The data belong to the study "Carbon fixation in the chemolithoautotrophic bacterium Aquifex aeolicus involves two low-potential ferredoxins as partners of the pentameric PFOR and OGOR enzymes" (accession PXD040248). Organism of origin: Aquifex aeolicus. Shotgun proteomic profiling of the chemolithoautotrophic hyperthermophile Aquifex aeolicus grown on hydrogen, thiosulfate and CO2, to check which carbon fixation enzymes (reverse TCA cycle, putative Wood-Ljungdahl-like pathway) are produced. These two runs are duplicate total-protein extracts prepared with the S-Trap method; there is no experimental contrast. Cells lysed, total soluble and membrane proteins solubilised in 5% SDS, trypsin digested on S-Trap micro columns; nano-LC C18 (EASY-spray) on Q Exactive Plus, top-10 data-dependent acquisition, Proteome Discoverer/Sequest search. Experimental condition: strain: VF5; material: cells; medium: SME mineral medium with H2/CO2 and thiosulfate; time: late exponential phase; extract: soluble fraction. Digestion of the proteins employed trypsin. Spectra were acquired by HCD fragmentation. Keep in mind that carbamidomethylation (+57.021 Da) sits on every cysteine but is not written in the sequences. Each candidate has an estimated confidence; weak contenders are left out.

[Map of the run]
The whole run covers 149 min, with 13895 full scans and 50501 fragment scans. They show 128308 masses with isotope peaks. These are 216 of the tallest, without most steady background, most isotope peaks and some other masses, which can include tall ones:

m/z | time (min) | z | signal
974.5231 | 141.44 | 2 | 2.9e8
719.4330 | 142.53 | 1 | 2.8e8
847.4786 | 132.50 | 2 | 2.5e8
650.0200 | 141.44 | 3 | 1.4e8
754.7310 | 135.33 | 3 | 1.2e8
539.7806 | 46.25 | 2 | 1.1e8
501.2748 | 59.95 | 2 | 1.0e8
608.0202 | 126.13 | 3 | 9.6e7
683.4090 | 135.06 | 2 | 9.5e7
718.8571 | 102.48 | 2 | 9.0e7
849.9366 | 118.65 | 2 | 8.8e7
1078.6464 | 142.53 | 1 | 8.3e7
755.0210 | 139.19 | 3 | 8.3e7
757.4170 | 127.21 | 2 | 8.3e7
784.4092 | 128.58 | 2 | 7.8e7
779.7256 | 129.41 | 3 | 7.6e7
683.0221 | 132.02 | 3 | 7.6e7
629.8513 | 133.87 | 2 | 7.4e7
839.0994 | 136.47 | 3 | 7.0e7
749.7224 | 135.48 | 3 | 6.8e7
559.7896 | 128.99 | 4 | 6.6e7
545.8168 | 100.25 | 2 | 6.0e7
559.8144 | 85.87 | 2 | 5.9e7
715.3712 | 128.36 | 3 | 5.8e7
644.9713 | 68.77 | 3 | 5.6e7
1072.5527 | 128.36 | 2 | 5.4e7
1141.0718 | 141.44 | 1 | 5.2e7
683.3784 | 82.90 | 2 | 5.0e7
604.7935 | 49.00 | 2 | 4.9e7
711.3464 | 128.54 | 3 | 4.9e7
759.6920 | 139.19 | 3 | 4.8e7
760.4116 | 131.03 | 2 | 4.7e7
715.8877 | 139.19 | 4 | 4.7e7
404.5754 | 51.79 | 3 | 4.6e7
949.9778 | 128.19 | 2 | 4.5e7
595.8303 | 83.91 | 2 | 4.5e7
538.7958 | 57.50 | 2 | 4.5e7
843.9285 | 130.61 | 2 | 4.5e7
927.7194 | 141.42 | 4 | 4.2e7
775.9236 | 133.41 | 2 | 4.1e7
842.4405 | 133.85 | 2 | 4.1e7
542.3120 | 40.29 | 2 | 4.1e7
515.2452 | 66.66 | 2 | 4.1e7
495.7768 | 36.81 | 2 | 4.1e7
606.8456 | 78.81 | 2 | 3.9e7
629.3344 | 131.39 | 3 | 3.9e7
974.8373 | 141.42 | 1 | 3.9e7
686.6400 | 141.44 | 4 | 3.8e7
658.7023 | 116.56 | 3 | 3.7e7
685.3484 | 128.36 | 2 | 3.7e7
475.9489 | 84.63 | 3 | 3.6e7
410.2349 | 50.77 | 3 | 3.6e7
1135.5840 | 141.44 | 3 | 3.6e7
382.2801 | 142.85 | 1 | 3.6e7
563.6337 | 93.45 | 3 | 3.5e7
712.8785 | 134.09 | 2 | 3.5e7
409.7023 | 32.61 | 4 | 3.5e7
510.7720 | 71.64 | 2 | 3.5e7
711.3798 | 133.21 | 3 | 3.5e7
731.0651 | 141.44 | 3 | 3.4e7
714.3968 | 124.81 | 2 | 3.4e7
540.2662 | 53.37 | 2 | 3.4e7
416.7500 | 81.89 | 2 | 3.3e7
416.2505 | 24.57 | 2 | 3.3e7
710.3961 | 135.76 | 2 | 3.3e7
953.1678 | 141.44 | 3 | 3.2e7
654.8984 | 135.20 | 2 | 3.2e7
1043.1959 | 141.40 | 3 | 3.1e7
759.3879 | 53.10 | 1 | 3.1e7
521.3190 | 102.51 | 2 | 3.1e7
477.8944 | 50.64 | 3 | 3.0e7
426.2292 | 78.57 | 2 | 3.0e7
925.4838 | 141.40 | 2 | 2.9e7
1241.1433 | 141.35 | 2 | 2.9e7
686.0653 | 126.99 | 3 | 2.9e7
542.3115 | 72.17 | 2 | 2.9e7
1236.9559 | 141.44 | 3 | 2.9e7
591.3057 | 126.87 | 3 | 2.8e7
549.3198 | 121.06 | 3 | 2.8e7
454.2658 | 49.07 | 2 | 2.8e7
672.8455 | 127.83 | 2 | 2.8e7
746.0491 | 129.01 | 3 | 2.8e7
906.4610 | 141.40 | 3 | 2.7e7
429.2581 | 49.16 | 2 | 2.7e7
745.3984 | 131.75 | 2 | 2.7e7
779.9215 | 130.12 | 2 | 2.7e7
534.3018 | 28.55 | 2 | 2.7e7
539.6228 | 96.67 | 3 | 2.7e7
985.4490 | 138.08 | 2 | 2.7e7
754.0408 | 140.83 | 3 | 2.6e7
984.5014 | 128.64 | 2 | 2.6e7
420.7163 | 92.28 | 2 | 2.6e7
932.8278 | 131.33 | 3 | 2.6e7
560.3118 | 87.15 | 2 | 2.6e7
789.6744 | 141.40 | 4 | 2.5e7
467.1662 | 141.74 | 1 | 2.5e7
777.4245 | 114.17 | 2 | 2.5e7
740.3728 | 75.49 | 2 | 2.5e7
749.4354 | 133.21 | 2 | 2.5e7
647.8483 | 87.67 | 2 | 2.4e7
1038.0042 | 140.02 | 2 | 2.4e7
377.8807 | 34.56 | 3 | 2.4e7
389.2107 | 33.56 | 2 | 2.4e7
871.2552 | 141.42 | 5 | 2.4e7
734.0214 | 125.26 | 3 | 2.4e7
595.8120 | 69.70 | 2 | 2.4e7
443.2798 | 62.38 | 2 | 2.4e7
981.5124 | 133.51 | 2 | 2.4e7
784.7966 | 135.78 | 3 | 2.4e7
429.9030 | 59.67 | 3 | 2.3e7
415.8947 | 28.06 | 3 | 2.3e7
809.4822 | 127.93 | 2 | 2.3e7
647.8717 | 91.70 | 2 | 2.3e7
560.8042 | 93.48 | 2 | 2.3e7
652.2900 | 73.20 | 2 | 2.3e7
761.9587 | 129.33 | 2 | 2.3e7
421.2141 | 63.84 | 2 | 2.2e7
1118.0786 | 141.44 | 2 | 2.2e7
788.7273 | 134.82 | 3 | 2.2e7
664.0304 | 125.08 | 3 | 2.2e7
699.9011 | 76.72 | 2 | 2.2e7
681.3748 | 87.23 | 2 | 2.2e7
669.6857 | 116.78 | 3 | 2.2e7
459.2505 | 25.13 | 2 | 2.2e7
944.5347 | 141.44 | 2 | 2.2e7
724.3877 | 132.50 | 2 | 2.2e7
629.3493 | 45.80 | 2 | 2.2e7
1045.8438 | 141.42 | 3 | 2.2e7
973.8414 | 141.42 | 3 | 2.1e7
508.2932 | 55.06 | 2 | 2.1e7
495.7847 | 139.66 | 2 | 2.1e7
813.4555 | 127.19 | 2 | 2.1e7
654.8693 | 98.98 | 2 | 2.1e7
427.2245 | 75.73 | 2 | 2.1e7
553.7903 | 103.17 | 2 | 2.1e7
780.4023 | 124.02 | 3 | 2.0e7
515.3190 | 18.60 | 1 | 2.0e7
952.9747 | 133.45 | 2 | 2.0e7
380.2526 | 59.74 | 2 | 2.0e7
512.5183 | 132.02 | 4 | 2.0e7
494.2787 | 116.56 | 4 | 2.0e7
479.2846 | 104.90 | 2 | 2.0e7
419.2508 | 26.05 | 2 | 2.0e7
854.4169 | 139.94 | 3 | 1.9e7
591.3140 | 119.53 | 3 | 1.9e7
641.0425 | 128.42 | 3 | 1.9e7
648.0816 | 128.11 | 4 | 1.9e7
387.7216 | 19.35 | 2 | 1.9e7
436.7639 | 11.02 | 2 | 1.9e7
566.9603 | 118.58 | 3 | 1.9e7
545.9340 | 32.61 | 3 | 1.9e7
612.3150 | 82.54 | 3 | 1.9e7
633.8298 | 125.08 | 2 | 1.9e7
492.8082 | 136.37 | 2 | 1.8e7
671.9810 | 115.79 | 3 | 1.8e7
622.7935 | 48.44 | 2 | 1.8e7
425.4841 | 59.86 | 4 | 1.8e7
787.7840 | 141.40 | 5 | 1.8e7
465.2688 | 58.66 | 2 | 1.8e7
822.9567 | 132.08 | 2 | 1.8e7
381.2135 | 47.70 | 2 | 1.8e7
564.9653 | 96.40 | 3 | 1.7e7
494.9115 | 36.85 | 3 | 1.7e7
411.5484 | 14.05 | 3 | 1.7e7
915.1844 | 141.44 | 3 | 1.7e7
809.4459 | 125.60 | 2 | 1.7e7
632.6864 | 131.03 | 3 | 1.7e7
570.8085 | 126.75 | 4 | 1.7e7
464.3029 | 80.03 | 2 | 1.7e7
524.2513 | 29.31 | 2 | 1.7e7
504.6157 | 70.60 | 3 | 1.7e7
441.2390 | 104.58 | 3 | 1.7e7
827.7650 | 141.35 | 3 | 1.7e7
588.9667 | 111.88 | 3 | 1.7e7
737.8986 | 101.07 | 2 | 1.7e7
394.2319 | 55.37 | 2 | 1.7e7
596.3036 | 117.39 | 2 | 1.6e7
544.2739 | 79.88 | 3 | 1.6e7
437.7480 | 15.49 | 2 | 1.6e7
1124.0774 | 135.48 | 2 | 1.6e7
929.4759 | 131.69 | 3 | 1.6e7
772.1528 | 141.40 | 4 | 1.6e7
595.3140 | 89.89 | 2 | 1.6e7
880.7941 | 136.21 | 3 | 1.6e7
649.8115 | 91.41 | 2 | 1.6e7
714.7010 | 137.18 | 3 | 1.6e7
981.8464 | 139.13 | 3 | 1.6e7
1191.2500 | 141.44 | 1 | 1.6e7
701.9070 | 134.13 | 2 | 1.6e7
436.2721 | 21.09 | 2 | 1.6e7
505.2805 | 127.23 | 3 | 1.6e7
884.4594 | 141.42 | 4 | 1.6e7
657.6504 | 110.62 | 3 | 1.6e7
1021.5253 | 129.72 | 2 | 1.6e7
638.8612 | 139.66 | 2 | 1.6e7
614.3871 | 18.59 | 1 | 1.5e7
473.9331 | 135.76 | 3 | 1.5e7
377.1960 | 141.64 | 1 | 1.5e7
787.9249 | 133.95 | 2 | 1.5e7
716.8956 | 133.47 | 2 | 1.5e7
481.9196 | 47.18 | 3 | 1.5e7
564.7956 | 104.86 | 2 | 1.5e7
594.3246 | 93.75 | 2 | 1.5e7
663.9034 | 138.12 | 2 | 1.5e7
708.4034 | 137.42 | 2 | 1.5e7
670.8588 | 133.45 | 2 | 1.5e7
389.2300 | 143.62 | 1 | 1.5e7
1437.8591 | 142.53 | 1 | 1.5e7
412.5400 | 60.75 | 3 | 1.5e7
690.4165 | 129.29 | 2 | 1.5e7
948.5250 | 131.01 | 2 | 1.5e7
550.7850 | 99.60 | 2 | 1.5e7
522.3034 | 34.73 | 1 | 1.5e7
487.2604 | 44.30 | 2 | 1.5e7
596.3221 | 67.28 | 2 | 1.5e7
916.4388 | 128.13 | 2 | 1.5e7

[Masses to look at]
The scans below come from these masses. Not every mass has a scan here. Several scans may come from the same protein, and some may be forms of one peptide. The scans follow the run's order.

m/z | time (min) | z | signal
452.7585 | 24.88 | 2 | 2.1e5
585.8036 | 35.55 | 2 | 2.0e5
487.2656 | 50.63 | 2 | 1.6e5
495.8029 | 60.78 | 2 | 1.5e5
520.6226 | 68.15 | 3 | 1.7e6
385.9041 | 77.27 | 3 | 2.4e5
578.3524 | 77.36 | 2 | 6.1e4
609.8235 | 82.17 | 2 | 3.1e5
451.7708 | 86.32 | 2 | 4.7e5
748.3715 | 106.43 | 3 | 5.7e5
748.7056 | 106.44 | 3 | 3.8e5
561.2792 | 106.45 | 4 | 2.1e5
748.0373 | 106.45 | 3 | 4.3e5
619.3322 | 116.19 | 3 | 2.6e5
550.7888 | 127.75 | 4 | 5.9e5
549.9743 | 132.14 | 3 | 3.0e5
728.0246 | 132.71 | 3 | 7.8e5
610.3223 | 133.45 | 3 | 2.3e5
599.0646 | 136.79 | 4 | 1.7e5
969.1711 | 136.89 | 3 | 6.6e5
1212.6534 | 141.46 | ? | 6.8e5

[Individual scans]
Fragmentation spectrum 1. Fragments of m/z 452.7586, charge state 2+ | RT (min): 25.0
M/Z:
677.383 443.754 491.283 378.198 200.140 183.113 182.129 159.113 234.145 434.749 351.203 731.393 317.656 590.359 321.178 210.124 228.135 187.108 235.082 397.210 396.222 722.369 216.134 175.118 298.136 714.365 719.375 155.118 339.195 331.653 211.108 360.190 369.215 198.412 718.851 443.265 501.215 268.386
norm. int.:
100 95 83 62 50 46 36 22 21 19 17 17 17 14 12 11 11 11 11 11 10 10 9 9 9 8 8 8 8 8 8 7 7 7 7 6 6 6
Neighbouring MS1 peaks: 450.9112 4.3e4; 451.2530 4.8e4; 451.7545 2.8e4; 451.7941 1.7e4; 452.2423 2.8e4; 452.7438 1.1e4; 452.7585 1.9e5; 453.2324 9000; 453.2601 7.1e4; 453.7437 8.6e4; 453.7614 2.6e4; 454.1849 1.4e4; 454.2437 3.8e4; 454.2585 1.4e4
Assignments:
234.145 y2 +SK
321.178 y3 +S
378.198 y4 +G
491.283 y5 +I
677.383 y7 +SV
339.195 y7++
228.135 b2 +QV
216.134 y2-H2O
360.190 y4-H2O
210.124 b2-H2O
211.108 b2-NH3
298.136 b3-NH3
396.222 b4-H2O
397.210 b4-NH3
200.140 a2
443.754 parent-H2O++
159.113 int(VS-CO)
187.108 int(VS)
ID: QVSVIGSSK [confident, 99%]

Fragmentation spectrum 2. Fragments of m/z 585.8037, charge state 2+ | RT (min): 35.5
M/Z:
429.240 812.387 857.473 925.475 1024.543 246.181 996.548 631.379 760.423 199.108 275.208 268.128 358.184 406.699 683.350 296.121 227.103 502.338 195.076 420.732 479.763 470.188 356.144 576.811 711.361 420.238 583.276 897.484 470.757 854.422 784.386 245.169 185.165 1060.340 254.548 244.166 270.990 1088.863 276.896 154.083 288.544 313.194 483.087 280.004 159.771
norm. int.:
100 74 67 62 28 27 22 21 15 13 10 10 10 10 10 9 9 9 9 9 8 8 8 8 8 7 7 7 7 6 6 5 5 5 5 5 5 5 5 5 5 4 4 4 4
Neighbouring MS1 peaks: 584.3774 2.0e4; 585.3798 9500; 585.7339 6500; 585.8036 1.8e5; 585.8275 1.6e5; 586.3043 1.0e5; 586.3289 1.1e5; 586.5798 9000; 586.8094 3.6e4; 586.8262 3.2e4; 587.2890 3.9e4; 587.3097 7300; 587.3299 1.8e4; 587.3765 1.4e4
Assignments:
275.208 y2 +KK
502.338 y4 +NL
631.379 y5 +E
760.423 y6 +E
857.473 y7 +P
429.240 y7++
479.763 y8++ +T
420.238 y7-H2O++
420.732 y7-NH3++
470.757 y8-H2O++
195.076 b2-H2O
296.121 b3-H2O
199.108 int(TP)
227.103 int(PE)
356.144 int(PEE)
470.188 int(PEEN)
583.276 int(PEENL)
ID: [Gln->pyro-Glu]-QTTPEENLKK [confident, 99%]
Apparently also in the isolation window: SNRPVEEIVK [z=2] - y2 246.181, b3 358.184, b6 683.350, b7 812.387, b8 925.475, b9 1024.543

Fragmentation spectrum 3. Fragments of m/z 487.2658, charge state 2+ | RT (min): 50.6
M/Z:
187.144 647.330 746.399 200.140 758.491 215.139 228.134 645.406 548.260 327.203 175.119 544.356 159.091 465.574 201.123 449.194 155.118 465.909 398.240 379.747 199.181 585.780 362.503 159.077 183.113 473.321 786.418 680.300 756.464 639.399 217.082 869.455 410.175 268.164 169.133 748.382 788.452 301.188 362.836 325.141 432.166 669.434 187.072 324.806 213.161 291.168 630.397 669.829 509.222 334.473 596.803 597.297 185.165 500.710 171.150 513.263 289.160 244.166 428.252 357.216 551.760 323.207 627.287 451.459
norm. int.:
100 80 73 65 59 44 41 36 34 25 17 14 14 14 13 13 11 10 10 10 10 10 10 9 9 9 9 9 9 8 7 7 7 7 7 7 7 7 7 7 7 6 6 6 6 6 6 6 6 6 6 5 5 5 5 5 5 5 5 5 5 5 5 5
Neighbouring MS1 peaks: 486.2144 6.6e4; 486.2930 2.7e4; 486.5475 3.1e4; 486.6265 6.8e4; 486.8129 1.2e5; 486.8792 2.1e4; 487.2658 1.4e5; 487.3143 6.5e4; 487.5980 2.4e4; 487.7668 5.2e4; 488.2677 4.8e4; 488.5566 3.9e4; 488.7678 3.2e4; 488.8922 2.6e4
Assignments:
175.119 y1 +R
289.160 y3 +GG
449.194 y4 +C
548.260 y5 +V
647.330 y6 +V
746.399 y7 +V
228.134 b2 +NL
327.203 b3 +V
432.166 y4-NH3
200.140 a2
ID: NLVVVCGGR [confident, 99%]
Apparently also in the isolation window: TILTAIGRK [z=2] - b2 215.139, y4 473.321, y5 544.356, y6 645.406, y7 758.491

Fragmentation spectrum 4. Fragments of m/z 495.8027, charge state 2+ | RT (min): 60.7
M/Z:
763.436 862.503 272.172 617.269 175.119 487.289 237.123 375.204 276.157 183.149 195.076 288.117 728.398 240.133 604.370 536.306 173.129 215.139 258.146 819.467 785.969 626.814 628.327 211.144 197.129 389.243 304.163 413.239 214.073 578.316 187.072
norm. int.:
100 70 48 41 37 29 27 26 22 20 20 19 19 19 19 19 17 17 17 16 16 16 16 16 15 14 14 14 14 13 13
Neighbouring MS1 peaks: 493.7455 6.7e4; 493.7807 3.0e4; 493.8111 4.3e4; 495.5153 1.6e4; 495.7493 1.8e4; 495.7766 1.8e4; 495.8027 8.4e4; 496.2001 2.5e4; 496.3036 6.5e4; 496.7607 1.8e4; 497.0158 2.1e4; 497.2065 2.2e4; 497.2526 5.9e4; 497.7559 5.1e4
Assignments:
276.157 y2 +EK
389.243 y3 +L
536.306 y4 +F
763.436 y6 +IN
862.503 y7 +V
258.146 y2-H2O
211.144 b2-NH3
487.289 parent-NH3++
375.204 int(INF)
ID: KVINFLEK [confident, 99%]

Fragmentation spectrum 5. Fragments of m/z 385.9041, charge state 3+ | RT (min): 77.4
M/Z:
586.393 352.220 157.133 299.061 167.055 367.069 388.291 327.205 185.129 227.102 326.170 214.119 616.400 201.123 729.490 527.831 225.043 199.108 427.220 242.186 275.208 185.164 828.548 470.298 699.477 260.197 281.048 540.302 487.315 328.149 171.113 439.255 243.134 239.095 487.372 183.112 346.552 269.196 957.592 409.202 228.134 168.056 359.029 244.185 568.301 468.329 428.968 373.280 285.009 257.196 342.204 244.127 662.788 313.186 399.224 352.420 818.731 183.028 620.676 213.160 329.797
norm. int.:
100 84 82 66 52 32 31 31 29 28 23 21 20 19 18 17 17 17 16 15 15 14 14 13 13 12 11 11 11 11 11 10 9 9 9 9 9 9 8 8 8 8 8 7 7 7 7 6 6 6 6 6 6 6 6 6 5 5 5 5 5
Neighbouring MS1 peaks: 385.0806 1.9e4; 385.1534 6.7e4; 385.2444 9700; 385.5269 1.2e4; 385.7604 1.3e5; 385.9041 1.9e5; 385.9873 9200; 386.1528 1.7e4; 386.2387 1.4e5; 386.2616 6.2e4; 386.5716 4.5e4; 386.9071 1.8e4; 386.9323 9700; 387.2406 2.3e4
Assignments:
275.208 y2 +KK
388.291 y3 +L
244.185 y4++ +V
616.400 y5 +E
729.490 y6 +L
828.548 y7 +V
957.592 y8 +E
527.831 y9++ +P
352.220 y9+++
199.108 b2 +TP
328.149 b3 +E
427.220 b4 +V
540.302 b5 +L
257.196 y2-H2O
470.298 y8-H2O++
409.202 b4-H2O
171.113 a2
399.224 a4
326.170 int(PEV)
342.204 int(EVL)
439.255 int(PEVL)
568.301 int(PEVLE)
ID: TPEVLEVLKK [confident, 99%]

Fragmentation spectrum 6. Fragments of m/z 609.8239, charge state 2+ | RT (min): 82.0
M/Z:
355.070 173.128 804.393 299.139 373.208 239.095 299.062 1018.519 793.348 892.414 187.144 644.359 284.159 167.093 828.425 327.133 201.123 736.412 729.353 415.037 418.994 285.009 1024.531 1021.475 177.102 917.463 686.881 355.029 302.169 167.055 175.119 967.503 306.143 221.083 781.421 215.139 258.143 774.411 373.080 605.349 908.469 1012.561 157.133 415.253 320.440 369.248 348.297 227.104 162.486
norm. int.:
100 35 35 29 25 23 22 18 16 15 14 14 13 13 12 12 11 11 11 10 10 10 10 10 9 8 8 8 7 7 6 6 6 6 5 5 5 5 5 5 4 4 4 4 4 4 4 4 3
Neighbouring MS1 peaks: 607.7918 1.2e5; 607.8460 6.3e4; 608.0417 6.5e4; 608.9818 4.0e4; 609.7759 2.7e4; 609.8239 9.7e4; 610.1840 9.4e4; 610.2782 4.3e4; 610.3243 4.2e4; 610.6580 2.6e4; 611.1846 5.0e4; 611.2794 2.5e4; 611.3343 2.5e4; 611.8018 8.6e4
Assignments:
373.208 y3 +PEK
644.359 y6 +GTL
804.393 y7 +C
917.463 y8 +L
1018.519 y9 +T
201.123 b2 +SL
302.169 b3 +T
415.253 b4 +L
258.143 y2-H2O
284.159 b3-H2O
828.425 b8-H2O
173.128 a2
ID: SLTLCGTLPEK [confident, 99%]

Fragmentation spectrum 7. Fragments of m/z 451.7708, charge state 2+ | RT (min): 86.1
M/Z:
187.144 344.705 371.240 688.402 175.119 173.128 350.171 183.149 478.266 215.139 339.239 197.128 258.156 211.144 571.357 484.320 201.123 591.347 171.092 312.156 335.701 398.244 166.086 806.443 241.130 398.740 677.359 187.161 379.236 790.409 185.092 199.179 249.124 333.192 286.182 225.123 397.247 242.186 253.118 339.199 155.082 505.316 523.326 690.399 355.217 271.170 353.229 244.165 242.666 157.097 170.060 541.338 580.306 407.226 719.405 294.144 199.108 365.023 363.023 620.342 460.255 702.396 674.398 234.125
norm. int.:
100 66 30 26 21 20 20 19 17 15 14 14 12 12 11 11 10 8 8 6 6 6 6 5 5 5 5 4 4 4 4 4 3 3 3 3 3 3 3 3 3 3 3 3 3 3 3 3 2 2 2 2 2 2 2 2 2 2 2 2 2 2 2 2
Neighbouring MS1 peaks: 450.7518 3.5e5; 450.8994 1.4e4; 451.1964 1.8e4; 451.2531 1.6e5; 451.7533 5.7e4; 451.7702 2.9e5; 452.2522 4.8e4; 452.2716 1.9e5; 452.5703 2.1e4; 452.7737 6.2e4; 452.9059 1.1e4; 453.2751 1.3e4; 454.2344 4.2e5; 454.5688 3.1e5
Assignments:
166.086 y1 +F
253.118 y2 +S
350.171 y3 +P
478.266 y4 +K
591.347 y5 +I
688.402 y6 +P
344.705 y6++
215.139 b2 +TL
460.255 y4-H2O
335.701 y6-H2O++
197.128 b2-H2O
187.144 a2
157.097 int(PS-CO)
183.149 int(LP-CO)
185.092 int(PS)
211.144 int(LP)
242.186 int(IK)
339.239 int(PIK)
523.326 int(PIKPS)
ID: TLPIKPSF [confident, 99%]

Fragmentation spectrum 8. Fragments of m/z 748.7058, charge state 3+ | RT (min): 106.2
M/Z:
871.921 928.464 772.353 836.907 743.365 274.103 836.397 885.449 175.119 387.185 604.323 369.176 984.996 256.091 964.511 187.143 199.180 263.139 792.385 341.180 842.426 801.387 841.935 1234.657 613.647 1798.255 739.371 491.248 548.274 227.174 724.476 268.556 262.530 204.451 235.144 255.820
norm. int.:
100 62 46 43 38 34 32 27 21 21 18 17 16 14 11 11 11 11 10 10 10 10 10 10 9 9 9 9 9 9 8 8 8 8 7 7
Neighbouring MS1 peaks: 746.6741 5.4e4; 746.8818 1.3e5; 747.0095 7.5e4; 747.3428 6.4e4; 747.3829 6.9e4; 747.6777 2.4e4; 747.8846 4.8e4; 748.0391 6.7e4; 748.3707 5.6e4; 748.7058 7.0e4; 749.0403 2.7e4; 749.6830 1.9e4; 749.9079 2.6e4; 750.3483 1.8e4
Assignments:
175.119 y1 +R
964.511 y7
604.323 y9++ +KD
743.365 y11++ +YD
836.397 y13++ +AD
871.921 y14++ +A
928.464 y15++ +L
984.996 y16++ +L
274.103 b3 +GDT
387.185 b4 +L
256.091 b3-H2O
369.176 b4-H2O
739.371 b8-H2O
199.180 int(LL-CO)
227.174 int(LL)
ID: GDTLLAADYDKDYIEEVRR isolated at M+2 [fairly confident, 90%]

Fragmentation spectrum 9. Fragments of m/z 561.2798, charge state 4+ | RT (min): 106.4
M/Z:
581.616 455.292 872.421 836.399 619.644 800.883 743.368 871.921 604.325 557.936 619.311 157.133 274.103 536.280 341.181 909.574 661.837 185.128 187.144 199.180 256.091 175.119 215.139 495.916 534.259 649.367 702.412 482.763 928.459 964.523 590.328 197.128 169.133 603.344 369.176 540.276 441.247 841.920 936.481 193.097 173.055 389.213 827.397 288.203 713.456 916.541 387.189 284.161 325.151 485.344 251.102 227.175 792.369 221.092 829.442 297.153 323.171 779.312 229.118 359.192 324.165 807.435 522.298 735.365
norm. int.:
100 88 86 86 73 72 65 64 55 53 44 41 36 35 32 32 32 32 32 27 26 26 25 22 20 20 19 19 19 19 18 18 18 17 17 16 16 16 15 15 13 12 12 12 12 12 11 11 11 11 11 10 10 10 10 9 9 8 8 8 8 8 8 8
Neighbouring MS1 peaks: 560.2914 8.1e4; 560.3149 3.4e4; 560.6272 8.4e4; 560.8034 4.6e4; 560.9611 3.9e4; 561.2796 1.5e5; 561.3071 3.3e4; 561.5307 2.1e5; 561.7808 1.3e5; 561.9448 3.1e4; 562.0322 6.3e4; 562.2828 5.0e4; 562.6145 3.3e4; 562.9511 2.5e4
Assignments:
175.119 y1 +R
964.523 y7
482.763 y7++
540.276 y8++ +D
604.325 y9++ +K
661.837 y10++ +D
743.368 y11++ +Y
495.916 y11+++
800.883 y12++ +D
534.259 y12+++
836.399 y13++ +A
557.936 y13+++
871.921 y14++ +A
581.616 y14+++
928.459 y15++ +L
619.311 y15+++
173.055 b2 +GD
274.103 b3 +T
387.189 b4 +L
792.369 y12-NH3++
827.397 y13-H2O++
256.091 b3-H2O
369.176 b4-H2O
359.192 a4
157.133 int(LA-CO)
185.128 int(LA)
187.144 int(TL-CO)
197.128 int(TL-H2O)
199.180 int(LL-CO)
215.139 int(TL)
227.175 int(LL)
229.118 int(EV)
619.644 y15+++ isotope
872.421 y14++ isotope
ID: GDTLLAADYDKDYIEEVRR [confident, 99%]

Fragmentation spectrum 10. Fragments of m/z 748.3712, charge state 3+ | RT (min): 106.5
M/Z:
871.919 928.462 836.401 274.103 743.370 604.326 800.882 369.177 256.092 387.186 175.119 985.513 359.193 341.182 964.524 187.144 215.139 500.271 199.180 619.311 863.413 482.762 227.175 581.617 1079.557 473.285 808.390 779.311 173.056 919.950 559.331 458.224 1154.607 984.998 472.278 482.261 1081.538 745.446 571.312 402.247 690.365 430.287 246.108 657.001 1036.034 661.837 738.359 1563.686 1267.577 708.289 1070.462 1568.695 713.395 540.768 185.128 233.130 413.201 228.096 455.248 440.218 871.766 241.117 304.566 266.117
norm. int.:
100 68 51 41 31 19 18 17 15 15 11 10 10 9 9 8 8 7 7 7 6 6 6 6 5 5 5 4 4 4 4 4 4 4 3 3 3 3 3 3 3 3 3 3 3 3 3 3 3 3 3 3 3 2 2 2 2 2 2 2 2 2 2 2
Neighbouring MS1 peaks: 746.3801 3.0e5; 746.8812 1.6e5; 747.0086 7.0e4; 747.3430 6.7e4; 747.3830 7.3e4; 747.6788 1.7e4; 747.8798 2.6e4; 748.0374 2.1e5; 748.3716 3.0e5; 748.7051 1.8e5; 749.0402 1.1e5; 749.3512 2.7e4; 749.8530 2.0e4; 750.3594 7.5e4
Assignments:
175.119 y1 +R
430.287 y3 +VR
559.331 y4 +E
964.524 y7 +YIE
482.762 y7++
1079.557 y8 +D
604.326 y9++ +K
661.837 y10++ +D
743.370 y11++ +Y
800.882 y12++ +D
836.401 y13++ +A
871.919 y14++ +A
928.462 y15++ +L
984.998 y16++ +L
657.001 y16+++
173.056 b2 +GD
274.103 b3 +T
387.186 b4 +L
500.271 b5 +L
571.312 b6 +A
863.413 y14-NH3++
919.950 y15-NH3++
256.092 b3-H2O
369.177 b4-H2O
482.261 b5-H2O
246.108 a3
359.193 a4
472.278 a5
185.128 int(LA)
187.144 int(TL-CO)
199.180 int(LL-CO)
215.139 int(TL)
227.175 int(LL)
ID: GDTLLAADYDKDYIEEVRR isolated at M+1 [confident, 99%]

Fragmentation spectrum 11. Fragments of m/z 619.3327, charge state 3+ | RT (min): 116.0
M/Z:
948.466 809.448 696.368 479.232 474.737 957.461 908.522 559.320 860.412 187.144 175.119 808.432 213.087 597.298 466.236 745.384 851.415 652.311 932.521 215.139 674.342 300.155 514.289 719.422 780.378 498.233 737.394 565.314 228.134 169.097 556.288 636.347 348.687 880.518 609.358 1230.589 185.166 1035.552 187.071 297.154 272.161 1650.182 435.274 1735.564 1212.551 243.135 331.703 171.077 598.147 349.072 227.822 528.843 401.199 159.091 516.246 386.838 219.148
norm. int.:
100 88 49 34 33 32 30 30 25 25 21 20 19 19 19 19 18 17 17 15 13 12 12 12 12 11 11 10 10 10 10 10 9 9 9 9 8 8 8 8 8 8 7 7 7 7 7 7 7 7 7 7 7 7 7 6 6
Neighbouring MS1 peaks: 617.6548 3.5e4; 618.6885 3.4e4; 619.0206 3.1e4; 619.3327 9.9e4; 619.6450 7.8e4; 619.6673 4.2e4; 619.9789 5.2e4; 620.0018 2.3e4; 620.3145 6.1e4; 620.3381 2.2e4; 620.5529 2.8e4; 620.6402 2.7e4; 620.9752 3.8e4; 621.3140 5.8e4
Assignments:
175.119 y1 +R
466.236 y4 +GYA
780.378 y6 +QW
851.415 y7 +A
948.466 y8 +P
474.737 y8++
737.394 y13++
498.233 b4
597.298 b5 +V
696.368 b6 +V
348.687 b6++
809.448 b7 +L
908.522 b8 +V
880.518 a8
169.097 int(PA)
213.087 int(PD)
297.154 int(PAQ)
159.091 Imm-W
ID: ERPDVVLVPAQWGYAR [confident, 99%]
Apparently also in the isolation window: TIGEIISDAPDADGEVVR [z=3] - b2 215.139, b3 272.161, b4 401.199, b5 514.289, y5 559.320, y6 674.342, y7 745.384, y8 860.412, y9 957.461

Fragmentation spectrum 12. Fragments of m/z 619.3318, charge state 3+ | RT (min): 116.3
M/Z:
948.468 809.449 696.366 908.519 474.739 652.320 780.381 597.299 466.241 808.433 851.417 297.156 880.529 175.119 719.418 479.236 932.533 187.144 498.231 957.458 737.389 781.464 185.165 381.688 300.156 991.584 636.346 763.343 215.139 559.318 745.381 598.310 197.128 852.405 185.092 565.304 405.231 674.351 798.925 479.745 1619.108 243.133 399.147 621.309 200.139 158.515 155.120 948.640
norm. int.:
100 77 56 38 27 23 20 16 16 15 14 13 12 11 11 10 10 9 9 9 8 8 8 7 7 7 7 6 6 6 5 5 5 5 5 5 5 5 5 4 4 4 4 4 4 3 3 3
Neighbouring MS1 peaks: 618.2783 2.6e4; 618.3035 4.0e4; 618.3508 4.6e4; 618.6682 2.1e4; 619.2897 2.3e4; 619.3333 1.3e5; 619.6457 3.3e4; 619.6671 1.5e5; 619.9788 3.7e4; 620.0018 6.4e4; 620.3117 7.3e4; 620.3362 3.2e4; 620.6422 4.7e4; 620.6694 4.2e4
The same precursor as scan 11 and at about the same time. Recurring here: that scan's b8, y1, y4, y6, y7, y8, y8++ and y13++.
Assignments:
175.119 y1 +R
466.241 y4 +GYA
652.320 y5 +W
780.381 y6 +Q
851.417 y7 +A
948.468 y8 +P
474.739 y8++
737.389 y13++
498.231 b4
597.299 b5 +V
696.366 b6 +V
809.449 b7 +L
405.231 b7++
908.519 b8 +V
880.529 a8
197.128 int(VP)
297.156 int(PAQ)
ID: ERPDVVLVPAQWGYAR [confident, 99%]
Apparently also in the isolation window: TIGEIISDAPDADGEVVR [z=3] - b2 215.139, y5 559.318, y6 674.351, y7 745.381, y9 957.458

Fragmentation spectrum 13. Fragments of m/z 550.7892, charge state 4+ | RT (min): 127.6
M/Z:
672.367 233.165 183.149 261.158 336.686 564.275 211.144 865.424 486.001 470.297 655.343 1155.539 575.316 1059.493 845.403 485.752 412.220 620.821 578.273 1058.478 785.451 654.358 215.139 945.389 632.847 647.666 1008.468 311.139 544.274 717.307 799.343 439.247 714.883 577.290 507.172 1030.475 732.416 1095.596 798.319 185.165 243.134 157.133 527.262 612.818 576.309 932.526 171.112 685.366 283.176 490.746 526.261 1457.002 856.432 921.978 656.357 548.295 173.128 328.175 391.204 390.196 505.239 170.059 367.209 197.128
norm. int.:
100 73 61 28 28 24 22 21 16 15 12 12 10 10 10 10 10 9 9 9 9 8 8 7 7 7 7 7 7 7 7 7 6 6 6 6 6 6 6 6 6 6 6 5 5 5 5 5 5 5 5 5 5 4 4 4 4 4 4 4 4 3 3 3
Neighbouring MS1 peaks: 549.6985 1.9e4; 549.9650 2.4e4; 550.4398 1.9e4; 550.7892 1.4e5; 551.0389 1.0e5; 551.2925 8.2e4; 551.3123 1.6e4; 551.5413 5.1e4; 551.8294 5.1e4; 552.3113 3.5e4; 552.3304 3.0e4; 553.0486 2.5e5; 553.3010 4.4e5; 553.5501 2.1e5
Assignments:
390.196 y3 +ENK
575.316 y5 +GK
672.367 y6 +P
336.686 y6++
785.451 y7 +I
932.526 y8 +F
1095.596 y9 +Y
548.295 y9++
865.424 y14++
577.290 y14+++
921.978 y15++ +I
485.752 y16++++ +P
261.158 b2 +LF
654.358 y6-H2O
655.343 y6-NH3
328.175 y6-NH3++
856.432 y14-H2O++
544.274 b9-H2O++
233.165 a2
183.149 int(PI-CO)
211.144 int(PI)
283.176 int(PGK)
311.139 int(YF)
412.220 int(PGKE)
507.172 int(FDED)
526.261 int(PGKEN)
717.307 int(PIFDED)
486.001 y16++++ isotope
ID: LFPIFDEDKYFIPGKENK [confident, 99%]

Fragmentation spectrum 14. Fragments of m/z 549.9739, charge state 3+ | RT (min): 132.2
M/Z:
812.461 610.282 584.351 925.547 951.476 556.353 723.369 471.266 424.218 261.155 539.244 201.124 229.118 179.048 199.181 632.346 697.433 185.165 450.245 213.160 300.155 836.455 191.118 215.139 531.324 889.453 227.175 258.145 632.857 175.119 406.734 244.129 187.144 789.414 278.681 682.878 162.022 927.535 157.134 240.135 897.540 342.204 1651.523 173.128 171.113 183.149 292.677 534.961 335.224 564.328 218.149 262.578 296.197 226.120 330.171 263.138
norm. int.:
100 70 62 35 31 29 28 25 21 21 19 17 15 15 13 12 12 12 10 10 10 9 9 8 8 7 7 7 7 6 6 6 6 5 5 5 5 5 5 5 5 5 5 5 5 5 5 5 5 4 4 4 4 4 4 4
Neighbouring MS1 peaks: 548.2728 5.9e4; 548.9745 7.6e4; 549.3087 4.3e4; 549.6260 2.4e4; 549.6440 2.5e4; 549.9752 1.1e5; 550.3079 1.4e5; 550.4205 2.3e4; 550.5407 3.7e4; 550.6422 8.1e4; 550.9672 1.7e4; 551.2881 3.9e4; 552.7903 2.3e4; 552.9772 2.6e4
Assignments:
261.155 y2 +NK
424.218 y3 +Y
539.244 y4 +D
610.282 y5 +A
723.369 y6 +I
836.455 y7 +L
951.476 y8 +D
471.266 b4
584.351 b5 +L
292.677 b5++
697.433 b6 +I
812.461 b7 +D
406.734 b7++
925.547 b8 +L
244.129 y2-NH3
556.353 a5
199.181 int(LI-CO)
201.124 int(ID-CO)
227.175 int(LI)
229.118 int(ID)
300.155 int(IAD)
342.204 int(LID)
ID: SRLNLIDLIADYNK [confident, 99%]

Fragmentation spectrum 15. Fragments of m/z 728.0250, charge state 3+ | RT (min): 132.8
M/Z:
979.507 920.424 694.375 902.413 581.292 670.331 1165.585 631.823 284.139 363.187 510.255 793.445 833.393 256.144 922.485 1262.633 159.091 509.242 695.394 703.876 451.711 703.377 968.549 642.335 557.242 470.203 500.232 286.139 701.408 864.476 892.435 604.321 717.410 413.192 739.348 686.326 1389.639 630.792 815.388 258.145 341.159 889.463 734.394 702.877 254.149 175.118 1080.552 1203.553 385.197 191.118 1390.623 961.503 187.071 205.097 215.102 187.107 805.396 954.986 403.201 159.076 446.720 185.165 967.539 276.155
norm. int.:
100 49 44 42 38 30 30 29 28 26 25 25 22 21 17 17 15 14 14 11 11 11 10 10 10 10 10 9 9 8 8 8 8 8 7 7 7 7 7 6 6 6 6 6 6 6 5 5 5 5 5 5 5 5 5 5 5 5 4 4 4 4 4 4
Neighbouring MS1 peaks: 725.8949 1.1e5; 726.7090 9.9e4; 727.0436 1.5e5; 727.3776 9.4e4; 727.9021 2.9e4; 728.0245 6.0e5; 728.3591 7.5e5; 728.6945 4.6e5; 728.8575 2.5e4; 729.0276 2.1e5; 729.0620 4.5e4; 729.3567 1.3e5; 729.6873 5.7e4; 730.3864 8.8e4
Assignments:
276.155 y2 +EK
363.187 y3 +S
510.255 y4 +F
581.292 y5 +A
694.375 y6 +L
793.445 y7 +V
922.485 y8 +E
979.507 y9 +G
1165.585 y10 +W
1262.633 y11 +P
631.823 y11++
413.192 b4
557.242 b6 +SG
670.331 b7 +I
833.393 b8 +Y
920.424 b9 +S
509.242 b10++ +P
1203.553 b11 +W
630.792 b12++ +G
258.145 y2-H2O
961.503 y9-H2O
815.388 b8-H2O
902.413 b9-H2O
451.711 b9-H2O++
191.118 a2
385.197 a4
642.335 a7
805.396 a8
892.435 a9
159.076 int(GE-CO)
187.071 int(GE)
256.144 int(PW-CO)
284.139 int(PW)
286.139 int(GEV)
341.159 int(PWG)
470.203 int(PWGE)
159.091 Imm-W
ID: FAGHSGIYSPWGEVLAFSEK [confident, 99%]

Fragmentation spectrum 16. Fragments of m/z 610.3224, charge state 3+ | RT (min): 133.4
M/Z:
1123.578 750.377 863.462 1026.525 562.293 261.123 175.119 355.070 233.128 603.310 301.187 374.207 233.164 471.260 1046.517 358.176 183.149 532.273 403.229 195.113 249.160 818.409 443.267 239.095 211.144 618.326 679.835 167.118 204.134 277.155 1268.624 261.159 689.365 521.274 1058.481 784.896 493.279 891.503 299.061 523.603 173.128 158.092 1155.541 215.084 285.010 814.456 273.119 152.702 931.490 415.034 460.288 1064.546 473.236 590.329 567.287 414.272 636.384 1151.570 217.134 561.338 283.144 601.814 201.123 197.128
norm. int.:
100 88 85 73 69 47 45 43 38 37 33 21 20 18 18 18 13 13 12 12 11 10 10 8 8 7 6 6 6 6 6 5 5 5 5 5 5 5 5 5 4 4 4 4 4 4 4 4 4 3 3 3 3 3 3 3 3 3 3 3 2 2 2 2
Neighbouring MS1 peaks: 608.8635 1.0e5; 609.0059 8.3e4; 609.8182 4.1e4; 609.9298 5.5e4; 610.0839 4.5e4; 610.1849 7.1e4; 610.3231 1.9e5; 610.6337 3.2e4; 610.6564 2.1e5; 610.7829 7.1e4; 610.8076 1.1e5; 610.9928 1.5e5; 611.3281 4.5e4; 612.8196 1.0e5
Against scan 13, this peptide measures about 371.18 Da lighter. The peaks in common include that scan's b2. Shifted by that mass, divided by the ion's charge: scan 13's y5 to 204.134 (y2 here), y6 to 301.187 (y3 here), y7 to 414.272 (y4 here), y8 to 561.338 (y5 here), y14++ to 679.835 (y11++ here).
Assignments:
204.134 y2 +GK
301.187 y3 +P
414.272 y4 +I
561.338 y5 +F
679.835 y11++
784.896 y13++ +PI
523.603 y13+++
261.159 b2 +LF
1268.624 b10
233.164 a2
ID: LFPIFDEDKYFIPGK [fairly confident, 90%]

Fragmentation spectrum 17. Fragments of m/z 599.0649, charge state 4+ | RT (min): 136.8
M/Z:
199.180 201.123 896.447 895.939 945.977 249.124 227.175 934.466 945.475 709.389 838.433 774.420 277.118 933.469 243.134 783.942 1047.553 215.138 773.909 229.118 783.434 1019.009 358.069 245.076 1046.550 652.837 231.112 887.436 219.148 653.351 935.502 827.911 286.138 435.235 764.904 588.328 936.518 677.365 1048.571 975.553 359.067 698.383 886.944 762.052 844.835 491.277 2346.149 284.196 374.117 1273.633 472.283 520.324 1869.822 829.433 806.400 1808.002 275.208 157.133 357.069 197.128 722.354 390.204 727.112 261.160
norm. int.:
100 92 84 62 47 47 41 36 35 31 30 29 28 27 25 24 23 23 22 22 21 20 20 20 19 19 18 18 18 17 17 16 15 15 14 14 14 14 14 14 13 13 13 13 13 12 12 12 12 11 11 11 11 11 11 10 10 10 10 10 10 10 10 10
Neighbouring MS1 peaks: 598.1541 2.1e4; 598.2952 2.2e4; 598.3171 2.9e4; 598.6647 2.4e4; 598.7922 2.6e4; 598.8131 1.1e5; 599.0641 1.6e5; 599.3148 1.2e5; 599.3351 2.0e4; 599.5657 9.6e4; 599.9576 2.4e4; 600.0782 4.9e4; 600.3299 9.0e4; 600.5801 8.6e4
Assignments:
275.208 y2 +KK
435.235 y3 +C
677.365 y5 +EI
806.400 y6 +E
934.466 y7 +Q
1047.553 y8 +L
588.328 y9++ +K
652.837 y10++ +E
709.389 y11++ +I
773.909 y12++ +E
838.433 y13++ +E
895.939 y14++ +D
945.475 y15++ +V
1019.009 y16++ +F
227.175 b2 +II
764.904 y12-H2O++
829.433 y13-H2O++
886.944 y14-H2O++
887.436 y14-NH3++
199.180 a2
374.117 int(DEE)
390.204 int(IEF)
896.447 y14++ isotope
945.977 y15++ isotope
ID: IIEFVDEEIEKLQEEICKK isolated at M+1 [confident, 99%]

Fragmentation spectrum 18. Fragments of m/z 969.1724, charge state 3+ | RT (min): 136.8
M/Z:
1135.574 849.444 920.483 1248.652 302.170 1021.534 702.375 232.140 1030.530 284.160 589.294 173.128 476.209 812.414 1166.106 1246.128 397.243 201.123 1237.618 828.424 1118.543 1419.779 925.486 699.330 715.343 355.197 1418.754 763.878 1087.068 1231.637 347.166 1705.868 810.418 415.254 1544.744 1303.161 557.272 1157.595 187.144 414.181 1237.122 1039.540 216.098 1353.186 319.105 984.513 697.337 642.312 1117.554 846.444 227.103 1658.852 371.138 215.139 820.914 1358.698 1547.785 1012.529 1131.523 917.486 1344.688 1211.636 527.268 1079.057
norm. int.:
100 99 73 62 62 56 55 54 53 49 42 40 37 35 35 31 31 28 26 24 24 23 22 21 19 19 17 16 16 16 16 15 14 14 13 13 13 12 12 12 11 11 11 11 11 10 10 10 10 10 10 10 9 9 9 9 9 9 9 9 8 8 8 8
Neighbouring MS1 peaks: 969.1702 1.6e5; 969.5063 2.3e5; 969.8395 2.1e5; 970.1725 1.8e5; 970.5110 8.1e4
Against scan 6, this peptide measures about 1686.86 Da heavier. Shared peaks include that scan's b2, b3 and b4.
Assignments:
232.140 y2 +GR
347.166 y3 +D
476.209 y4 +E
589.294 y5 +I
702.375 y6 +L
849.444 y7 +F
920.483 y8 +A
1021.534 y9 +T
1135.574 y10 +N
1248.652 y11 +L
1418.754 y13 +GI
1547.785 y14 +E
1705.868 y16 +GT
917.486 y17++ +K
1030.530 y19++ +PE
1087.068 y20++ +L
1166.106 y22++ +GT
1246.128 y23++ +C
1353.186 y25++ +TL
201.123 b2 +SL
302.170 b3 +T
415.254 b4 +L
846.444 b8
1358.698 b13
1544.744 b15 +EG
1117.554 y10-H2O
1118.543 y10-NH3
1231.637 y11-NH3
1157.595 y22-NH3++
1237.122 y23-H2O++
1237.618 y23-NH3++
1344.688 y25-NH3++
284.160 b3-H2O
397.243 b4-H2O
557.272 b5-H2O
715.343 b7-H2O
828.424 b8-H2O
925.486 b9-H2O
763.878 b15-H2O++
820.914 b16-NH3++
984.513 b19-H2O++
173.128 a2
187.144 int(LT-CO)
215.139 int(LT)
216.098 int(NT)
227.103 int(PE)
319.105 int(CGT)
355.197 int(PEK)
642.312 int(PEKGTE)
ID: SLTLCGTLPEKGTEGILNTAFLIEDGR [confident, 99%]

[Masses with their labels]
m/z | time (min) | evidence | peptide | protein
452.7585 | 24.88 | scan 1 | QVSVIGSSK | TIGR00725 family protein (O66531)
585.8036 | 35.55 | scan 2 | [Gln->pyro-Glu]-QTTPEENLKK | CN hydrolase domain-containing protein (O66508)
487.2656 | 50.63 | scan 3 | NLVVVCGGR | TIGR00725 family protein (O66531)
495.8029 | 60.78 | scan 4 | KVINFLEK | CN hydrolase domain-containing protein (O66508)
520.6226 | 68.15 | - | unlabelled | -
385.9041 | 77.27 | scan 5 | TPEVLEVLKK | CN hydrolase domain-containing protein (O66508)
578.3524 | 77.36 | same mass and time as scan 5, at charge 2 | TPEVLEVLKK | CN hydrolase domain-containing protein (O66508)
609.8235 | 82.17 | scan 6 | SLTLCGTLPEK | CN hydrolase domain-containing protein (O66508)
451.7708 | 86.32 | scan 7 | TLPIKPSF | CN hydrolase domain-containing protein (O66508)
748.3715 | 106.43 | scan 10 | GDTLLAADYDKDYIEEVRR isolated at M+1 | CN hydrolase domain-containing protein (O66508)
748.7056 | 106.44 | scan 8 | GDTLLAADYDKDYIEEVRR isolated at M+2 | CN hydrolase domain-containing protein (O66508)
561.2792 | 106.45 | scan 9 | GDTLLAADYDKDYIEEVRR | CN hydrolase domain-containing protein (O66508)
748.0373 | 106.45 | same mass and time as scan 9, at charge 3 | GDTLLAADYDKDYIEEVRR | CN hydrolase domain-containing protein (O66508)
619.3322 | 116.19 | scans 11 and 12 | ERPDVVLVPAQWGYAR | CN hydrolase domain-containing protein (O66508)
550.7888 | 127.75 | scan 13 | LFPIFDEDKYFIPGKENK | CN hydrolase domain-containing protein (O66508)
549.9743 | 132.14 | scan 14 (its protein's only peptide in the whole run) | SRLNLIDLIADYNK | furR2 (rests on one peptide)
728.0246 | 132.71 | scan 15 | FAGHSGIYSPWGEVLAFSEK | CN hydrolase domain-containing protein (O66508)
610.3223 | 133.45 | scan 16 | LFPIFDEDKYFIPGK | CN hydrolase domain-containing protein (O66508)
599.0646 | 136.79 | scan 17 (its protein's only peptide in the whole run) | IIEFVDEEIEKLQEEICKK isolated at M+1 | furR2 (rests on one peptide)
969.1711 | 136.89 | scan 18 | SLTLCGTLPEKGTEGILNTAFLIEDGR | CN hydrolase domain-containing protein (O66508)
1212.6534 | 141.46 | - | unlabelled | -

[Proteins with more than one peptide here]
- Scans 1 and 3: 2 peptides of TIGR00725 family protein (aq_134, O66531). These scans cover residues 3-11 and 31-39 of its 151 residues.
- Scans 2, 4, 5, 6, 7, 8, 9, 10, 11, 12, 13, 15, 16 and 18: 11 peptides of CN hydrolase domain-containing protein (aq_103, O66508). These scans cover residues 10-26, 55-64, 70-96, 106-123, 152-167 and 200-246 of its 246 residues.
- Scans 14 and 17: 2 peptides of Ferric uptake regulation protein (furR2, O67412). These scans cover residues 29-42 and 111-129 of its 152 residues.